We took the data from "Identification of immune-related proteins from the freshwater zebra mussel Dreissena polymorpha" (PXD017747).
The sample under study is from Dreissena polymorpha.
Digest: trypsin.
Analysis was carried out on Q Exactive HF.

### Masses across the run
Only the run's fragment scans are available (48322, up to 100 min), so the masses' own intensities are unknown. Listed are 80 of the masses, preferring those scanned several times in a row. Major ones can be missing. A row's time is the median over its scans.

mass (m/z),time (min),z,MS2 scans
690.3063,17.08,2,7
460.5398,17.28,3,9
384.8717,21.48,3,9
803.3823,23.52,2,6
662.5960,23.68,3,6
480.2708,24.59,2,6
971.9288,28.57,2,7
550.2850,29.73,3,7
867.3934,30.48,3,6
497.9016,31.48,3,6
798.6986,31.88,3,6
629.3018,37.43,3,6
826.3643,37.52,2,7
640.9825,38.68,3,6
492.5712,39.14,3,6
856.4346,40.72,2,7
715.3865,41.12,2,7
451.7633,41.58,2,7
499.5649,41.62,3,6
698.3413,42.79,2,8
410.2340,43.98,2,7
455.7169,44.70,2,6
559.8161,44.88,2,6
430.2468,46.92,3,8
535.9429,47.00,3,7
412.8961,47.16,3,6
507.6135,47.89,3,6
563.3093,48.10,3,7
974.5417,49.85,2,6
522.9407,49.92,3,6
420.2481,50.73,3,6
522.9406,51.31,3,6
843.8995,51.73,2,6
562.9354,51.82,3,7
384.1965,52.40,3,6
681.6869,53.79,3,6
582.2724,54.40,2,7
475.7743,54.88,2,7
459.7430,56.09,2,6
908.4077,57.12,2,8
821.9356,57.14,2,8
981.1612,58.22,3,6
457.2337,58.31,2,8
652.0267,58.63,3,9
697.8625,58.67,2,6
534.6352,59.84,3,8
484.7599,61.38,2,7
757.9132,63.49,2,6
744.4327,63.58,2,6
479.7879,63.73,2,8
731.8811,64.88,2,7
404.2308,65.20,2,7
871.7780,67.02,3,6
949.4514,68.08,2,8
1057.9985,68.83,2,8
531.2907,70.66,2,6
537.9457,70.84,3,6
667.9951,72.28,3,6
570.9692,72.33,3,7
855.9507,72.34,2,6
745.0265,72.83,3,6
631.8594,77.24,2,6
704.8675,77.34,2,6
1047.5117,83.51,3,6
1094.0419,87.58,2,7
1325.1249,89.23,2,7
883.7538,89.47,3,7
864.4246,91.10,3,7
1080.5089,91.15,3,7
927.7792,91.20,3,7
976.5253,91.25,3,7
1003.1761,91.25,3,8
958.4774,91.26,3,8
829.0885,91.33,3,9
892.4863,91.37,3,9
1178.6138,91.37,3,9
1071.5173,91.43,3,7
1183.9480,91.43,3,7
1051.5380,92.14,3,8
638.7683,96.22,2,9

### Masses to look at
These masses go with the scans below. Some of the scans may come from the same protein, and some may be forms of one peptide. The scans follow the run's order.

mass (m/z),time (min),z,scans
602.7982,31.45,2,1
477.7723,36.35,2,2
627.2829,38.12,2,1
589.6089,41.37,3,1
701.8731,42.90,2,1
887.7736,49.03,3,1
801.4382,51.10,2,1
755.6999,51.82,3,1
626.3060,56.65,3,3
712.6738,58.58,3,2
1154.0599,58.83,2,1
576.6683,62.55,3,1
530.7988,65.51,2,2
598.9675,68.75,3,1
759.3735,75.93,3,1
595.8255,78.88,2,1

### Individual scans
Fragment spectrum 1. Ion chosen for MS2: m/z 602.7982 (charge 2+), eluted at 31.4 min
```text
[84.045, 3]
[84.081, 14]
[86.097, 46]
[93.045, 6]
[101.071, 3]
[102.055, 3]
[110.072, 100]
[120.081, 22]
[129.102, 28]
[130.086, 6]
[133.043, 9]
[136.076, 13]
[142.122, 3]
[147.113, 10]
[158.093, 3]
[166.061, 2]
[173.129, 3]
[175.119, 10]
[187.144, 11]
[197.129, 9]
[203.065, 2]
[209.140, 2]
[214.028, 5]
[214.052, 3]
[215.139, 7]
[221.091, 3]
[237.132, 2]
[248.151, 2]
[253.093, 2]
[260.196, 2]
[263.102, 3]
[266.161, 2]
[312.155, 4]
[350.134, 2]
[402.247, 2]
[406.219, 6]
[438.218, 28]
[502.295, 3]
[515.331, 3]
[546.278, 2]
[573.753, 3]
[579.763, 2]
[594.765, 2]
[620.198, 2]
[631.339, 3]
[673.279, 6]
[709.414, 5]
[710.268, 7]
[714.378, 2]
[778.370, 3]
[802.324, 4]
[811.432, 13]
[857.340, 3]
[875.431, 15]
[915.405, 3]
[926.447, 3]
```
Putative IDs:
  LTDPM[Oxidation]ENQLK | firm
Source protein: Uncharacterized protein (DPMN_178320, A0A9D4IIK2)
Assignments: y1 at 147.113 | y2 at 260.196 | y4 at 502.295 | y5 at 631.339 | y6 at 778.370 | y7 at 875.431 | y7(2+) at 438.218 | b2 at 215.139 | y1-H2O at 129.102 | y1-NH3 at 130.086 | y6-CH4SO at 714.378 | y7-CH4SO at 811.432 | y7-CH4SO(2+) at 406.219 | b2-H2O at 197.129 | b3-H2O at 312.155 | a2 at 187.144 | imm. E-H2O at 84.045 | imm. K-NH3 at 84.081 | imm. L/I at 86.097 | imm. Q at 101.071 | imm. E at 102.055

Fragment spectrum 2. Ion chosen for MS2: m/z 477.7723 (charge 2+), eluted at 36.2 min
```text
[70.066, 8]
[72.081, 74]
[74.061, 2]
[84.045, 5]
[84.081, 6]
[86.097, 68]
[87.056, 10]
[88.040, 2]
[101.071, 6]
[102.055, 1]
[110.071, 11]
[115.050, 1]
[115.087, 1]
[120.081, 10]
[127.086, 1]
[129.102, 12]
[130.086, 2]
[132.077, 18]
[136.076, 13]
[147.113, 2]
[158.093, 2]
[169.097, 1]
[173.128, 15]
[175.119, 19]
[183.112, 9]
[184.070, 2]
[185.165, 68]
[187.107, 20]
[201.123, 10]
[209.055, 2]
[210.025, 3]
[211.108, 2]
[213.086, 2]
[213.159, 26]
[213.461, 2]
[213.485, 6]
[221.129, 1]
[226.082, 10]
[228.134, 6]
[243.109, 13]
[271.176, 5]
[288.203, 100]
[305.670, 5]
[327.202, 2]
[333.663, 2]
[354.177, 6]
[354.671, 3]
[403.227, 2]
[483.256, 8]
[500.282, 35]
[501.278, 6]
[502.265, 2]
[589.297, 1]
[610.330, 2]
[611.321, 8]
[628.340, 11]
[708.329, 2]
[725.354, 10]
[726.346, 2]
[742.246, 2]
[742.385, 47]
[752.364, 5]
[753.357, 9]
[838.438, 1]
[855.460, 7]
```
Putative IDs:
  VLNQPDLR | firm
Source protein: Aspartate aminotransferase (DPMN_173417, A0A9D4E5F0)
Assignments: y1 at 175.119 | y2 at 288.203 | y3 at 403.227 | y4 at 500.282 | y5 at 628.340 | y6 at 742.385 | y7 at 855.460 | b2 at 213.159 | b3 at 327.202 | y1-NH3 at 158.093 | y2-NH3 at 271.176 | y4-NH3 at 483.256 | y5-H2O at 610.330 | y5-H2O(2+) at 305.670 | y6-NH3 at 725.354 | y7-NH3 at 838.438 | a2 at 185.165 | int(PD) at 213.086 | int(LN) at 228.134 | int(NQ) at 243.109 | imm. P at 70.066 | imm. V at 72.081 | imm. Q-NH3 at 84.045 | imm. L/I at 86.097 | imm. N at 87.056 | imm. D at 88.040 | imm. Q at 101.071

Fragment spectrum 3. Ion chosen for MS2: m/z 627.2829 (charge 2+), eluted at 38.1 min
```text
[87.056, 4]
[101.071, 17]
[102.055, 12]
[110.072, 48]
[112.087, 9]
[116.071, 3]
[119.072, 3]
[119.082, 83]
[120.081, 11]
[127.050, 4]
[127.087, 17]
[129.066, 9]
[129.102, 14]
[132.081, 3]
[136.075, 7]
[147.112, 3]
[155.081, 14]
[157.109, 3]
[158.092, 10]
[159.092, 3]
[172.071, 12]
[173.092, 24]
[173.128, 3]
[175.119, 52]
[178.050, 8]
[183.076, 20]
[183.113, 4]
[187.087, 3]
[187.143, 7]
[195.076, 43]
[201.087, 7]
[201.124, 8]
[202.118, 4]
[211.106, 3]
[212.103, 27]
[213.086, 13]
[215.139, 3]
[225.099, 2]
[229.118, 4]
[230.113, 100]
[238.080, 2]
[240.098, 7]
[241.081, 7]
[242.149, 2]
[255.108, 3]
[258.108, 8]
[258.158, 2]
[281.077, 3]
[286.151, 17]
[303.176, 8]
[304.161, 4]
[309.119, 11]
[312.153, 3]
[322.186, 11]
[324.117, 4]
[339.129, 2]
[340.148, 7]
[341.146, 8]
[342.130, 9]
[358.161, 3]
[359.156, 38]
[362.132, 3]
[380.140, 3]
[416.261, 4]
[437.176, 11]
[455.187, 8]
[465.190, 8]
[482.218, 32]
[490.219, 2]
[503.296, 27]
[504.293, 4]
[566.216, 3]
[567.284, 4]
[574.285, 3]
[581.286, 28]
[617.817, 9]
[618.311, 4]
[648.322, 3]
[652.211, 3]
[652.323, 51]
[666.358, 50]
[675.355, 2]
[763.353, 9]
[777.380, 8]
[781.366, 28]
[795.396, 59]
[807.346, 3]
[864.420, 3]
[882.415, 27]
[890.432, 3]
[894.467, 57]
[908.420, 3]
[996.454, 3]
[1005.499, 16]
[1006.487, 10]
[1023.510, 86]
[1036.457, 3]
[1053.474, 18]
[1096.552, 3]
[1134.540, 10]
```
Putative IDs:
  EAGNTEAVC[Carbamidomethyl]FR | firm
Source protein: a variant or close relative of Triosephosphate isomerase (DPMN_130330, A0A9D4H4Y6)
Assignments: y1 at 175.119 | y2 at 322.186 | y3 at 482.218 | y4 at 581.286 | y5 at 652.323 | y6 at 781.366 | y7 at 882.415 | y8 at 996.454 | y9 at 1053.474 | b2 at 201.087 | b3 at 258.108 | y1-H2O at 157.109 | y1-NH3 at 158.092 | y3-NH3 at 465.190 | y6-H2O at 763.353 | y8-NH3(2+) at 490.219 | y9-NH3 at 1036.457 | b2-H2O at 183.076 | b3-H2O at 240.098 | b5-H2O at 455.187 | a1 at 102.055 | a2 at 173.092 | a3 at 230.113 | imm. N at 87.056 | imm. R-NH3 at 112.087 | imm. F at 120.081

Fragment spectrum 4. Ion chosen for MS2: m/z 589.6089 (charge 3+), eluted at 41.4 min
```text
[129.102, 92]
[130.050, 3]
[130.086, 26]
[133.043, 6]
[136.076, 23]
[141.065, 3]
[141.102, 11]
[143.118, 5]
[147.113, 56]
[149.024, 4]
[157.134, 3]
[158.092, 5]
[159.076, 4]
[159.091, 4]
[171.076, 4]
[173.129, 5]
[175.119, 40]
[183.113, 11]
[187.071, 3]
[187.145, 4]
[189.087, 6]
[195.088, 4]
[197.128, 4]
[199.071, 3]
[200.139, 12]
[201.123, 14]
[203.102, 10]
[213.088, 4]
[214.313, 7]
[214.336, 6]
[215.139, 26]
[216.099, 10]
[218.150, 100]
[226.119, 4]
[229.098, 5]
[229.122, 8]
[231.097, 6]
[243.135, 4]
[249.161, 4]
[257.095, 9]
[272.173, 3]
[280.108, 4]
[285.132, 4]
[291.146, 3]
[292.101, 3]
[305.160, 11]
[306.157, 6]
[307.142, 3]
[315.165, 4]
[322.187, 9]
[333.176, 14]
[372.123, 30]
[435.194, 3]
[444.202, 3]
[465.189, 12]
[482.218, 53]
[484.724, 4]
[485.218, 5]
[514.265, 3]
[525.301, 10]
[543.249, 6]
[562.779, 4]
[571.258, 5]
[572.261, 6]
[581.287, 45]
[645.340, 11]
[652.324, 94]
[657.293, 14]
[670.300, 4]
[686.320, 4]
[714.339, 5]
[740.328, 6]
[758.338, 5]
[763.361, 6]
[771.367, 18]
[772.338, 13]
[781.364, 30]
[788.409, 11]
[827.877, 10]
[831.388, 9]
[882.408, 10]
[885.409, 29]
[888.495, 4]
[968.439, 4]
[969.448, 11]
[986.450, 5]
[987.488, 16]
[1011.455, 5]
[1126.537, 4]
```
Compared with scan 3, the neutral mass is about 513.25 Da heavier. The peaks in common include that scan's y1, y2, y3, y4, y5, y6 and y7. Moved by the same mass: that scan's b2 to 714.339 (b6 here), b3 to 771.367 (b7 here).
Putative IDs:
  LDEREAGNTEAVC[Carbamidomethyl]FR | firm
Source protein: a variant or close relative of Triosephosphate isomerase (DPMN_130330, A0A9D4H4Y6)
Assignments: y1 at 175.119 | y2 at 322.187 | y3 at 482.218 | y4 at 581.287 | y4(2+) at 291.146 | y5 at 652.324 | y6 at 781.364 | y7 at 882.408 | b2 at 229.122 | b4 at 514.265 | b6 at 714.339 | b7 at 771.367 | b8 at 885.409 | b9 at 986.450 | y1-NH3 at 158.092 | y2-NH3 at 305.160 | y3-NH3 at 465.189 | y6-H2O at 763.361 | b9-H2O at 968.439 | b9-H2O(2+) at 484.724 | b9-NH3(2+) at 485.218 | a2 at 201.123 | imm. C(cam) at 133.043

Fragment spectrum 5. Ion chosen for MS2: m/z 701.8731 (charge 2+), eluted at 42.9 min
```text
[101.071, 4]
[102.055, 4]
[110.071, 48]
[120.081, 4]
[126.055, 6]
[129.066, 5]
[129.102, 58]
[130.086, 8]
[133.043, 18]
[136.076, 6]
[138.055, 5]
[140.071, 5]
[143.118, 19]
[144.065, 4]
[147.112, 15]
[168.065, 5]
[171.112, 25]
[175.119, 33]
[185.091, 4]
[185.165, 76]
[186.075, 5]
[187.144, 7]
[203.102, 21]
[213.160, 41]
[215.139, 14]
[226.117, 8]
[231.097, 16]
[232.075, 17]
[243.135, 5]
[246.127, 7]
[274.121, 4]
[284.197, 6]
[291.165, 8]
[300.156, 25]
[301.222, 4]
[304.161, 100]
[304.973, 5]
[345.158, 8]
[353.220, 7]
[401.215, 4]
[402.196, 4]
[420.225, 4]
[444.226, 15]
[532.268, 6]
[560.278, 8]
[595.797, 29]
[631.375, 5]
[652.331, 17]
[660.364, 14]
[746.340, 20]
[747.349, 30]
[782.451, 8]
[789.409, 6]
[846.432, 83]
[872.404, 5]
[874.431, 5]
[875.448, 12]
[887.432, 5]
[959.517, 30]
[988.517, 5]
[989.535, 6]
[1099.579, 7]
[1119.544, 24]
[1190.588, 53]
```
Putative IDs:
  VIAC[Carbamidomethyl]IGEKLDER | firm
Source protein: Triosephosphate isomerase (DPMN_130330, A0A9D4H4Y6)
Assignments: y1 at 175.119 | y2 at 304.161 | y4 at 532.268 | y5 at 660.364 | y6 at 789.409 | y7 at 846.432 | y8 at 959.517 | y9 at 1119.544 | y9(2+) at 560.278 | y10 at 1190.588 | y10(2+) at 595.797 | y11(2+) at 652.331 | b2 at 213.160 | b3 at 284.197 | b4 at 444.226 | b10 at 1099.579 | a2 at 185.165 | int(IG-CO) at 143.118 | int(IG) at 171.112 | int(AC[Carbamidomethyl]) at 232.075 | int(C[Carbamidomethyl]I-CO) at 246.127 | int(C[Carbamidomethyl]I) at 274.121 | int(IGE) at 300.156 | int(IAC[Carbamidomethyl]) at 345.158 | imm. E at 102.055 | imm. C(cam) at 133.043

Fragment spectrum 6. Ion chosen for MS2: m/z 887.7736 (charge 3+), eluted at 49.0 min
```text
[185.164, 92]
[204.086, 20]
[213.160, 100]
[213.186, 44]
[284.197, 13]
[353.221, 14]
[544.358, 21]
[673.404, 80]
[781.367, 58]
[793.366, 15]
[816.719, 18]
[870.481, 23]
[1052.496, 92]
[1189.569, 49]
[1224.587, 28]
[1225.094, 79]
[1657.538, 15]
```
Putative IDs:
  VIAC[Carbamidomethyl]IGEKLDEREAGHTEAVC[Carbamidomethyl]FR with an M+1 precursor | tentative
Source protein: Triosephosphate isomerase (DPMN_130330, A0A9D4H4Y6), if the peptide is right
Assignments: y6 at 781.367 | y18(2+) at 1052.496 | y21(2+) at 1224.587 | y21(3+) at 816.719 | b2 at 213.160 | b3 at 284.197 | a2 at 185.164 | y21(2+)+i at 1225.094

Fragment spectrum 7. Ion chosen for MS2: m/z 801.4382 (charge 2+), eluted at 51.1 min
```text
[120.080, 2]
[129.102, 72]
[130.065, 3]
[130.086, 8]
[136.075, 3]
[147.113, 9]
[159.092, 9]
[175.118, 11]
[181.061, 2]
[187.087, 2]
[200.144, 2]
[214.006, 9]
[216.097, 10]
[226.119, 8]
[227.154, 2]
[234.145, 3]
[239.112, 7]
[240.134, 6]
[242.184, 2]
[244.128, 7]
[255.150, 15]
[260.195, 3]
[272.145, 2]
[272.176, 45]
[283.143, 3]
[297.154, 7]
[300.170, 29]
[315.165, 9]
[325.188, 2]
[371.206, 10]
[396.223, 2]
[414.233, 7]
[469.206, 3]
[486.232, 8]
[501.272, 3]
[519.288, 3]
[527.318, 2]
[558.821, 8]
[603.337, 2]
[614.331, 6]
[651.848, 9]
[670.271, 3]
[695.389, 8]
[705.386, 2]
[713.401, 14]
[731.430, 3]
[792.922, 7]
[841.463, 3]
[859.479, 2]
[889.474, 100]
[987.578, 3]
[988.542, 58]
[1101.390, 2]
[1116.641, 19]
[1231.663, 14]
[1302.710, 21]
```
Putative IDs:
  WLADKVSPSVASSVR | firm
Source protein: Triosephosphate isomerase (DPMN_130330, A0A9D4H4Y6)
Assignments: y1 at 175.118 | y5 at 519.288 | y7 at 705.386 | y9 at 889.474 | y10 at 988.542 | y11 at 1116.641 | y11(2+) at 558.821 | y12 at 1231.663 | y13 at 1302.710 | y13(2+) at 651.848 | b2 at 300.170 | b3 at 371.206 | b4 at 486.232 | b5 at 614.331 | b6 at 713.401 | y5-H2O at 501.272 | b6-H2O at 695.389 | a2 at 272.176 | precursor-NH3(2+) at 792.922 | int(DK) at 244.128 | int(ADK) at 315.165 | int(ADKV) at 414.233 | imm. W at 159.092

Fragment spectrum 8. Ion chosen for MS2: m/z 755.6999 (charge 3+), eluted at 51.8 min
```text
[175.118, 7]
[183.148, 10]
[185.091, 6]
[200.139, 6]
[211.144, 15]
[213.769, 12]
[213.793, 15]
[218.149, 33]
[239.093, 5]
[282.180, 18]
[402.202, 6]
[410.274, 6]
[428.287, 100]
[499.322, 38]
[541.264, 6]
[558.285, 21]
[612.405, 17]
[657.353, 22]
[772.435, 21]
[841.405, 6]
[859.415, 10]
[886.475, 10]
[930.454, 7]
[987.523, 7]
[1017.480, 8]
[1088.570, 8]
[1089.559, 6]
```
Putative IDs:
  KTDNVVSN[Deamidated]ASC[Carbamidomethyl]TTNC[Carbamidomethyl]LAPLAK | firm
Source protein: Glyceraldehyde-3-phosphate dehydrogenase (DPMN_123012, A0A9D4GTI0)
Assignments: y2 at 218.149 | y4 at 428.287 | y5 at 499.322 | y6 at 612.405 | y7 at 772.435 | y8 at 886.475 | y9 at 987.523 | y10 at 1088.570 | b5 at 558.285 | b6 at 657.353 | b8 at 859.415 | b9 at 930.454 | b10 at 1017.480 | y2-H2O at 200.139 | y4-H2O at 410.274 | b5-NH3 at 541.264 | b8-H2O at 841.405 | int(PL-CO) at 183.148 | int(PL) at 211.144 | int(LAP) at 282.180

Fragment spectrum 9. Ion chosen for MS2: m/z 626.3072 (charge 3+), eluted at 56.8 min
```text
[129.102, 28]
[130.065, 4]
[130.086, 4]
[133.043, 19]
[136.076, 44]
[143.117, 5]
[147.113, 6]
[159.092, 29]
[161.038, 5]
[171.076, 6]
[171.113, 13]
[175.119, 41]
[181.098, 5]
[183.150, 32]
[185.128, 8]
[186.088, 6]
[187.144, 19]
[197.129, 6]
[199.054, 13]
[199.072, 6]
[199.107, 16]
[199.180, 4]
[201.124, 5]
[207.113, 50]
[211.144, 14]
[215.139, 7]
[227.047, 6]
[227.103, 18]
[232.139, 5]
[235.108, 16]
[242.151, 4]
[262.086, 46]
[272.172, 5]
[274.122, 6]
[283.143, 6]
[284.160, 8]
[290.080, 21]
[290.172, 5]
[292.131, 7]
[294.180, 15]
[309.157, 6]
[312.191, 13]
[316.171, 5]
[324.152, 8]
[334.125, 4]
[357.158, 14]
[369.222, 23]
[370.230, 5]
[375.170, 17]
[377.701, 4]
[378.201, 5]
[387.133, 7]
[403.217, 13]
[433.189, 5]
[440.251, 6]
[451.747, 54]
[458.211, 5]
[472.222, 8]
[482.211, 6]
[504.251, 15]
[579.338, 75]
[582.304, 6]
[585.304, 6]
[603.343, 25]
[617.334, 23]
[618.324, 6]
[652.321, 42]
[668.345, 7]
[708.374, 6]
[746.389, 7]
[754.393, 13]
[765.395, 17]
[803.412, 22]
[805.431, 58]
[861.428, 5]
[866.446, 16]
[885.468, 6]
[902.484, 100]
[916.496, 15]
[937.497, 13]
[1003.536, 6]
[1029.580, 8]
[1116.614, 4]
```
Putative IDs: no confident match

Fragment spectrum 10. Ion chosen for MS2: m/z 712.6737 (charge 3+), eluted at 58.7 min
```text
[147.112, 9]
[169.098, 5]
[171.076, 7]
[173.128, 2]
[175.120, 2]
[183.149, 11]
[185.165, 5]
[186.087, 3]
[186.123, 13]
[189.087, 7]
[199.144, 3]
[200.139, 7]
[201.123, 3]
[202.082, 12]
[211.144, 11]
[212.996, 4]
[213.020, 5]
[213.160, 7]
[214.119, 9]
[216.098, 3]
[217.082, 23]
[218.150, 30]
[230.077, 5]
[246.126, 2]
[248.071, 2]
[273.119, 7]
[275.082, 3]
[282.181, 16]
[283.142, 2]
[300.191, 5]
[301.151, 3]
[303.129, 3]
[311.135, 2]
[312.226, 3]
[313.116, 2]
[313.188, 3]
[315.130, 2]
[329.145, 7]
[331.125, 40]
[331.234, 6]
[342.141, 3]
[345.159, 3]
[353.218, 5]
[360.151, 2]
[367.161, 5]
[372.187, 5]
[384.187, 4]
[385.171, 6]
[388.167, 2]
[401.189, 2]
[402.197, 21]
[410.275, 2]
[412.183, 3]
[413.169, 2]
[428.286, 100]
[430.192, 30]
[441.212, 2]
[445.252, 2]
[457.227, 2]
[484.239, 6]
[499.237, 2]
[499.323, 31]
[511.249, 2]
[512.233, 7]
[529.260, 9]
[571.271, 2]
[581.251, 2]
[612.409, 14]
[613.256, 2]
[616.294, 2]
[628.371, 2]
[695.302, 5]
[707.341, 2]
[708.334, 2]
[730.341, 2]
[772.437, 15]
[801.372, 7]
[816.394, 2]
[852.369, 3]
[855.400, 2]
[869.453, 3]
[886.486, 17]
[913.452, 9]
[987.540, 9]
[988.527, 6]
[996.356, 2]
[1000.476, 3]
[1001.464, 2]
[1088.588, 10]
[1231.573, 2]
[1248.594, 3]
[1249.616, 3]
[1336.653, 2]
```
Compared with scan 8, this peptide measures about 129.08 Da lighter. The peaks in common include that scan's y2, y4, y5, y6, y7, y8, y9 and y10. Moved by the same mass: that scan's b8 to 730.341 (b7 here), b9 to 801.372 (b8 here).
Putative IDs:
  TDNVVSNASC[Carbamidomethyl]TTNC[Carbamidomethyl]LAPLAK | firm
Source protein: Glyceraldehyde-3-phosphate dehydrogenase (DPMN_123012, A0A9D4GTI0)
Assignments: y1 at 147.112 | y2 at 218.150 | y3 at 331.234 | y4 at 428.286 | y5 at 499.323 | y6 at 612.409 | y7 at 772.437 | y8 at 886.486 | y9 at 987.540 | y10 at 1088.588 | y11 at 1248.594 | b2 at 217.082 | b3 at 331.125 | b4 at 430.192 | b5 at 529.260 | b6 at 616.294 | b7 at 730.341 | b8 at 801.372 | y2-H2O at 200.139 | y2-NH3 at 201.123 | y4-H2O at 410.275 | y8-NH3 at 869.453 | y11-NH3 at 1231.573 | b3-H2O at 313.116 | b4-H2O at 412.183 | b4-NH3 at 413.169 | b5-H2O at 511.249 | b5-NH3 at 512.233 | a2 at 189.087 | a3 at 303.129 | a4 at 402.197 | int(AP) at 169.098 | int(PL-CO) at 183.149 | int(NA) at 186.087 | int(NV-CO) at 186.123 | int(VV) at 199.144 | int(SN) at 202.082 | int(PL) at 211.144 | int(NV) at 214.119 | int(TN) at 216.098 | int(DN) at 230.077 | int(SC[Carbamidomethyl]) at 248.071 | int(SNA) at 273.119 | int(NC[Carbamidomethyl]) at 275.082 | int(LAP) at 282.181 | int(VSN-H2O) at 283.142 | int(VSN) at 301.151 | int(NVV) at 313.188 | int(DNV) at 329.145 | int(C[Carbamidomethyl]LA) at 345.159 | int(APLA) at 353.218 | int(SNAS) at 360.151 | int(VSNA) at 372.187 | int(NC[Carbamidomethyl]L) at 388.167

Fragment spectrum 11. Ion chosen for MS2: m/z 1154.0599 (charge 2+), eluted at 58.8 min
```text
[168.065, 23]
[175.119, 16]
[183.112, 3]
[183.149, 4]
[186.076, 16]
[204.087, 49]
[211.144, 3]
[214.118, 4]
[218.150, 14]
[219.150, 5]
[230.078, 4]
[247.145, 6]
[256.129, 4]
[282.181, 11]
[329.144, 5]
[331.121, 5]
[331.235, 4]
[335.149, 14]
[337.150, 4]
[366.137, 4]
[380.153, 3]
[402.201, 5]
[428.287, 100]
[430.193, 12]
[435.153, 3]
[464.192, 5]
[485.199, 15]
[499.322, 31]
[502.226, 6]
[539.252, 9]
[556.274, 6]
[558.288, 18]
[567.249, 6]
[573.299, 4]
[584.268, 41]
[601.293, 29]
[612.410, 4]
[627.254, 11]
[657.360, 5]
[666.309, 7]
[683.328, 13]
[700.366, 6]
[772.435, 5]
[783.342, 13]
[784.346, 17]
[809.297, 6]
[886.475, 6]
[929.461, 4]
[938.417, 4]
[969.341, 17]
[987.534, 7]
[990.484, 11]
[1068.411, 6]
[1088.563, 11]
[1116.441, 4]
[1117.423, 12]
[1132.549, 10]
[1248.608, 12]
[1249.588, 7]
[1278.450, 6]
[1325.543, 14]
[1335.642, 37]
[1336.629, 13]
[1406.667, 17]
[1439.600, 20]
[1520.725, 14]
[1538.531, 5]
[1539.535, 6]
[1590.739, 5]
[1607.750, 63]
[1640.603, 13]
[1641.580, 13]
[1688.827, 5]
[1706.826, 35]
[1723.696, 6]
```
Relative to scan 8, the neutral mass is about 42.03 Da heavier. The peaks in common include that scan's y2, y4, y5, y6, y7, y8, y9 and y10.
Putative IDs:
  K[Carbamyl]TDNVVSNASC[Carbamidomethyl]TTNC[Carbamidomethyl]LAPLAK | good
Source protein: Glyceraldehyde-3-phosphate dehydrogenase (DPMN_123012, A0A9D4GTI0)
Assignments: y2 at 218.150 | y3 at 331.235 | y4 at 428.287 | y5 at 499.322 | y6 at 612.410 | y7 at 772.435 | y8 at 886.475 | y9 at 987.534 | y10 at 1088.563 | y11 at 1248.608 | y12 at 1335.642 | y13 at 1406.667 | y14 at 1520.725 | y15 at 1607.750 | y16 at 1706.826 | b4 at 502.226 | b5 at 601.293 | b6 at 700.366 | y15-NH3 at 1590.739 | y16-H2O at 1688.827 | b2-NH3 at 256.129 | b4-NH3 at 485.199 | b5-NH3 at 584.268 | b6-NH3 at 683.328 | a5 at 573.299 | int(PL-CO) at 183.149 | int(PL) at 211.144 | int(NV) at 214.118 | int(DN) at 230.078 | int(LAP) at 282.181 | int(DNV) at 329.144 | int(TDNV) at 430.193

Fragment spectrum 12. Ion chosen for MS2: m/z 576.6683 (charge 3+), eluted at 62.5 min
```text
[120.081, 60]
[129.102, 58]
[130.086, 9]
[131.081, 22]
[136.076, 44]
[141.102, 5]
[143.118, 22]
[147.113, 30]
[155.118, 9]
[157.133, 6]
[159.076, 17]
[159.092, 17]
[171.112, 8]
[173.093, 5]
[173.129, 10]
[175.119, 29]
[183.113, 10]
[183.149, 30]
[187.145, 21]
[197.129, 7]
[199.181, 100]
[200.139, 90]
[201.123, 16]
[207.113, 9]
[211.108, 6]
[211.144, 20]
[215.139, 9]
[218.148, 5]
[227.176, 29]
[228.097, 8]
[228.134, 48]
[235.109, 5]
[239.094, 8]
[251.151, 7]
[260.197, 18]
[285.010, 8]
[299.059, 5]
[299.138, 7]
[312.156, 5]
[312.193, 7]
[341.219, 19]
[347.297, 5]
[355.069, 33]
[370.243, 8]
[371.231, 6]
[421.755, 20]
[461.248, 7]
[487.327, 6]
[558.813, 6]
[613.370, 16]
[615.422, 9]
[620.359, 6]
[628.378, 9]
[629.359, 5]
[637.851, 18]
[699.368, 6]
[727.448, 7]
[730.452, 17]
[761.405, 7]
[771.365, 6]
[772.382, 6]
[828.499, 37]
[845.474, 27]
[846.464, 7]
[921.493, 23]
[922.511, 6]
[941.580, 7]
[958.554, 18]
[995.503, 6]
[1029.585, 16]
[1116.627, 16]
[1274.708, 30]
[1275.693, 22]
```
Putative IDs:
  IINIGTSALDDKVQLK | firm
Source protein: Angiotensin-converting enzyme (DPMN_080196, A0A9D3YV62)
Assignments: y1 at 147.113 | y2 at 260.197 | y4 at 487.327 | y5 at 615.422 | y6 at 730.452 | y7 at 845.474 | y8 at 958.554 | y9 at 1029.585 | y10 at 1116.627 | y10(2+) at 558.813 | y12 at 1274.708 | y12(2+) at 637.851 | b2 at 227.176 | b3 at 341.219 | y1-H2O at 129.102 | y1-NH3 at 130.086 | y3-H2O at 370.243 | y3-NH3 at 371.231 | a2 at 199.181

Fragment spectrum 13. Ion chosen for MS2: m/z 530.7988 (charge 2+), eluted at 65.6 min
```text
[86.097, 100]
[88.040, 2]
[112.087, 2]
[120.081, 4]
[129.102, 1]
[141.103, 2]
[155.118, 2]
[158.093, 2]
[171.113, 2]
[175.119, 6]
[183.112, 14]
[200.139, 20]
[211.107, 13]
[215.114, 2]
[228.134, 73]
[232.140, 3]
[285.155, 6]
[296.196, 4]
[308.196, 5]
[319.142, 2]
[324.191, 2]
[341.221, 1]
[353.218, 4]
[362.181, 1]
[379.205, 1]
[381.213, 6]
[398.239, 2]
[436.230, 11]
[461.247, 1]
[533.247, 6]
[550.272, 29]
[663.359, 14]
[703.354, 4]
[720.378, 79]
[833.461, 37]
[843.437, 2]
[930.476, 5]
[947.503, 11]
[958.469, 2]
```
Putative IDs:
  INIGINGFGR | firm
Source protein: Glyceraldehyde-3-phosphate dehydrogenase (DPMN_123012, A0A9D4GTI0)
Assignments: y1 at 175.119 | y2 at 232.140 | y3 at 379.205 | y4 at 436.230 | y5 at 550.272 | y6 at 663.359 | y7 at 720.378 | y8 at 833.461 | y9 at 947.503 | b2 at 228.134 | b3 at 341.221 | b4 at 398.239 | y1-NH3 at 158.093 | y2-NH3 at 215.114 | y3-NH3 at 362.181 | y5-NH3 at 533.247 | y7-NH3 at 703.354 | y9-NH3 at 930.476 | b2-NH3 at 211.107 | b3-NH3 at 324.191 | b4-NH3 at 381.213 | a2 at 200.139 | int(IG) at 171.113 | int(NIG) at 285.155 | int(NGF) at 319.142 | imm. L/I at 86.097 | imm. R-NH3 at 112.087 | imm. F at 120.081

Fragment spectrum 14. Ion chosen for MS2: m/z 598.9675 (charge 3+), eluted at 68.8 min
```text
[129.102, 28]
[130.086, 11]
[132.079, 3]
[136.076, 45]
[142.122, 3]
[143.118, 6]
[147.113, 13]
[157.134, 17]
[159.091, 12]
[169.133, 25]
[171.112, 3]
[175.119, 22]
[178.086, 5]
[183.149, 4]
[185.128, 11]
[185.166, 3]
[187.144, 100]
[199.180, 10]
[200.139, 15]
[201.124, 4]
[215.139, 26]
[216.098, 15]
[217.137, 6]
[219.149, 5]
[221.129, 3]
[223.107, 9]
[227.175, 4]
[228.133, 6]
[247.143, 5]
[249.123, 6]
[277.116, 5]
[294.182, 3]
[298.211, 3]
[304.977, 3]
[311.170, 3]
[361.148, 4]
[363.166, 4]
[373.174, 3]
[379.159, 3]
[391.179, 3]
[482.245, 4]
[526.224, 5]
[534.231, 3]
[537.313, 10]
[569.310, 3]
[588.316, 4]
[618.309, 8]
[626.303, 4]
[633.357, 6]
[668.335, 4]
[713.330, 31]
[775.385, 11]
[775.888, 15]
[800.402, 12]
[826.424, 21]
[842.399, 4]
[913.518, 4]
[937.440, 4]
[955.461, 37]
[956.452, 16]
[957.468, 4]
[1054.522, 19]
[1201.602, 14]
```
Putative IDs:
  TLYSQFVEISNEAHR with an M+1 precursor | firm
Source protein: Angiotensin-converting enzyme (DPMN_080196, A0A9D3YV62)
Assignments: y1 at 175.119 | y5 at 626.303 | y6 at 713.330 | y7 at 826.424 | y8 at 955.461 | y9 at 1054.522 | y10 at 1201.602 | b2 at 215.139 | y8-H2O at 937.440 | a2 at 187.144 | int(IS) at 201.124 | int(SQ) at 216.098 | int(FV-CO) at 219.149 | int(FV) at 247.143 | int(YSQ-H2O) at 361.148 | int(SQF) at 363.166 | int(YSQ) at 379.159 | imm. Y at 136.076

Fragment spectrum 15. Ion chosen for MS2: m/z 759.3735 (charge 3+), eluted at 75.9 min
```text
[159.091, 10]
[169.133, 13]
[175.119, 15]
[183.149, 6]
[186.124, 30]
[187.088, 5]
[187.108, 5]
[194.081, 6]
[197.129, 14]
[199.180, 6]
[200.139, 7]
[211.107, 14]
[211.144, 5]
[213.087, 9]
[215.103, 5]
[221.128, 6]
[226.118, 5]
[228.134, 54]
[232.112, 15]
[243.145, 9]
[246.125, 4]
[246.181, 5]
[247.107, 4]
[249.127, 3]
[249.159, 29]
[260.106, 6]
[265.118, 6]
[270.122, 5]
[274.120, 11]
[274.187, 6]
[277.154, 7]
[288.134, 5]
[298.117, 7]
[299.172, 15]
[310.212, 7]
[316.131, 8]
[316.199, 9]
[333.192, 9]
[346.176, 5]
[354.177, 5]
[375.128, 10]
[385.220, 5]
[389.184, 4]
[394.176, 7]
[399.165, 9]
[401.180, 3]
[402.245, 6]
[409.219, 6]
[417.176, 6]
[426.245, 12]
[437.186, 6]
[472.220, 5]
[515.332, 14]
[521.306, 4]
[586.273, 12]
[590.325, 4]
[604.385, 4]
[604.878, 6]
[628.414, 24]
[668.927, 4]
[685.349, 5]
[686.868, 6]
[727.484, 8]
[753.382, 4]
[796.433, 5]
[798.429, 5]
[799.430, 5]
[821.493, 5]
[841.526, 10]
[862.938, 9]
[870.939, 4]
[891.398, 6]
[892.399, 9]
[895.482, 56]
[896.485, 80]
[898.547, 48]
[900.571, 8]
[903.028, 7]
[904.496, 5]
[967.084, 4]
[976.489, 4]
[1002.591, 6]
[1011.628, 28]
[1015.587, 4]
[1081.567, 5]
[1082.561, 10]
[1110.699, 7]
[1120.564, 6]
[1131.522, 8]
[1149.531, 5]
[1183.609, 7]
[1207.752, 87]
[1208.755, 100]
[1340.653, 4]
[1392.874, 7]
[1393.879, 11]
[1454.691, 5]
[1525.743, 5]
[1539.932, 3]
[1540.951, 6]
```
Putative IDs:
  YLC[Carbamidomethyl]VDVANGYSEHFVQFVK with an M+1 precursor | fair
Source protein: GMP reductase (DPMN_171587, A0A9D4DZE6), if the peptide is right
Assignments: y2 at 246.181 | y3(2+) at 197.129 | y4 at 521.306 | y7 at 904.496 | y9 at 1120.564 | y11 at 1340.653 | y12 at 1454.691 | y13 at 1525.743 | b2 at 277.154 | b3 at 437.186 | a2 at 249.159

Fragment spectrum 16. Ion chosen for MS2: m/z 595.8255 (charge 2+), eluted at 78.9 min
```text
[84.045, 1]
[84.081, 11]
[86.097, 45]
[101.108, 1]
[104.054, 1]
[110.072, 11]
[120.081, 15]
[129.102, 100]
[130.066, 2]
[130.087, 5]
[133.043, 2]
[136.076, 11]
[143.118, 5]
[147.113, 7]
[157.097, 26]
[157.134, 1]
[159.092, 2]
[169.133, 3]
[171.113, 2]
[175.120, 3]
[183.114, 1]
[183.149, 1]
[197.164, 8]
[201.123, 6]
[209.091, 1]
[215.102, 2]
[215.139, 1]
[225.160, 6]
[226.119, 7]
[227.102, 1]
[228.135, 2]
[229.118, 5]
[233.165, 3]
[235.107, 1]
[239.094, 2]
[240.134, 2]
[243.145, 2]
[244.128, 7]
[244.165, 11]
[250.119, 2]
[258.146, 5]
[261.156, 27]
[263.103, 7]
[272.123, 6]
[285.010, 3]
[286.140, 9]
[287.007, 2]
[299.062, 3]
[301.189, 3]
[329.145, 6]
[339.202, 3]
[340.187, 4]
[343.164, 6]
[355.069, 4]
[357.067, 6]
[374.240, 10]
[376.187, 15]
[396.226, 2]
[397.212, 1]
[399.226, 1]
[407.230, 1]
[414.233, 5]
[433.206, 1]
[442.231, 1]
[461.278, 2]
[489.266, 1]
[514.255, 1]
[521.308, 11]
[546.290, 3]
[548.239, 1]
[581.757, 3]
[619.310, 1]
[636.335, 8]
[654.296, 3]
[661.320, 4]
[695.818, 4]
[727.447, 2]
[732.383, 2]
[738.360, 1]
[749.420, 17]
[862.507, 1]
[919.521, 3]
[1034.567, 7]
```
Putative IDs:
  GVDGIIDFINK | firm
Source protein: Triosephosphate isomerase (DPMN_130330, A0A9D4H4Y6)
Assignments: y1 at 147.113 | y2 at 261.156 | y3 at 374.240 | y4 at 521.308 | y5 at 636.335 | y6 at 749.420 | y7 at 862.507 | y8 at 919.521 | b2 at 157.097 | b3 at 272.123 | b4 at 329.145 | b5 at 442.231 | y1-NH3 at 130.087 | y2-H2O at 243.145 | y5-NH3 at 619.310 | y6-NH3 at 732.383 | a2 at 129.102 | a3 at 244.128 | a5 at 414.233 | int(GI-CO) at 143.118 | int(GI) at 171.113 | int(ID-CO) at 201.123 | int(VD) at 215.102 | int(IN) at 228.135 | int(ID) at 229.118 | int(DF-CO) at 235.107 | int(DF) at 263.103 | int(DGI) at 286.140 | int(IDF) at 376.187 | int(DGII) at 399.226 | imm. K-NH3 at 84.081 | imm. L/I at 86.097 | imm. K at 101.108 | imm. F at 120.081

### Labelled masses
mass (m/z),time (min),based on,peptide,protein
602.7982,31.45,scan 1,LTDPM[Oxidation]ENQLK,Uncharacterized protein (A0A9D4IIK2)
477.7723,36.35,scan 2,VLNQPDLR,Aspartate aminotransferase (A0A9D4E5F0)
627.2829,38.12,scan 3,EAGNTEAVC[Carbamidomethyl]FR,a variant or close relative of Triosephosphate isomerase (A0A9D4H4Y6)
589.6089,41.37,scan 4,LDEREAGNTEAVC[Carbamidomethyl]FR,a variant or close relative of Triosephosphate isomerase (A0A9D4H4Y6)
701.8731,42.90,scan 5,VIAC[Carbamidomethyl]IGEKLDER,Triosephosphate isomerase (A0A9D4H4Y6)
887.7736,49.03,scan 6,VIAC[Carbamidomethyl]IGEKLDEREAGHTEAVC[Carbamidomethyl]FR with an M+1 precursor (uncertain),"Triosephosphate isomerase (A0A9D4H4Y6), if the peptide is right"
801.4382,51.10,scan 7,WLADKVSPSVASSVR,Triosephosphate isomerase (A0A9D4H4Y6)
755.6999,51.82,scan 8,KTDNVVSN[Deamidated]ASC[Carbamidomethyl]TTNC[Carbamidomethyl]LAPLAK,Glyceraldehyde-3-phosphate dehydrogenase (A0A9D4GTI0)
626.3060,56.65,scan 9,unassigned,-
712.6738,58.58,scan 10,TDNVVSNASC[Carbamidomethyl]TTNC[Carbamidomethyl]LAPLAK,Glyceraldehyde-3-phosphate dehydrogenase (A0A9D4GTI0)
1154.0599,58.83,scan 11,K[Carbamyl]TDNVVSNASC[Carbamidomethyl]TTNC[Carbamidomethyl]LAPLAK,Glyceraldehyde-3-phosphate dehydrogenase (A0A9D4GTI0)
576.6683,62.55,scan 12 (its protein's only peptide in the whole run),IINIGTSALDDKVQLK,Angiotensin-converting enzyme (A0A9D3YV62) (rests on one peptide)
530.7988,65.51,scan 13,INIGINGFGR,Glyceraldehyde-3-phosphate dehydrogenase (A0A9D4GTI0)
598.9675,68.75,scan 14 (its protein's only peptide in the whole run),TLYSQFVEISNEAHR with an M+1 precursor,Angiotensin-converting enzyme (A0A9D3YV62) (rests on one peptide)
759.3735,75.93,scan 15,YLC[Carbamidomethyl]VDVANGYSEHFVQFVK with an M+1 precursor (uncertain),"GMP reductase (A0A9D4DZE6), if the peptide is right"
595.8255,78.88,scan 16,GVDGIIDFINK,Triosephosphate isomerase (A0A9D4H4Y6)

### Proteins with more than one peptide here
- Scans 3, 4, 5, 7 and 16: 5 peptides of Triosephosphate isomerase (DPMN_130330, A0A9D4H4Y6) or of its close relatives. Scan 6 may belong here too.
- Scans 8, 10, 11 and 13: 3 peptides of Glyceraldehyde-3-phosphate dehydrogenase (DPMN_123012, A0A9D4GTI0). These scans cover residues 4-13 and 142-162 of its 337 residues.
- Scans 12 and 14: 2 peptides of Angiotensin-converting enzyme (DPMN_080196, A0A9D3YV62). These scans cover residues 696-711 and 1356-1370 of its 1823 residues.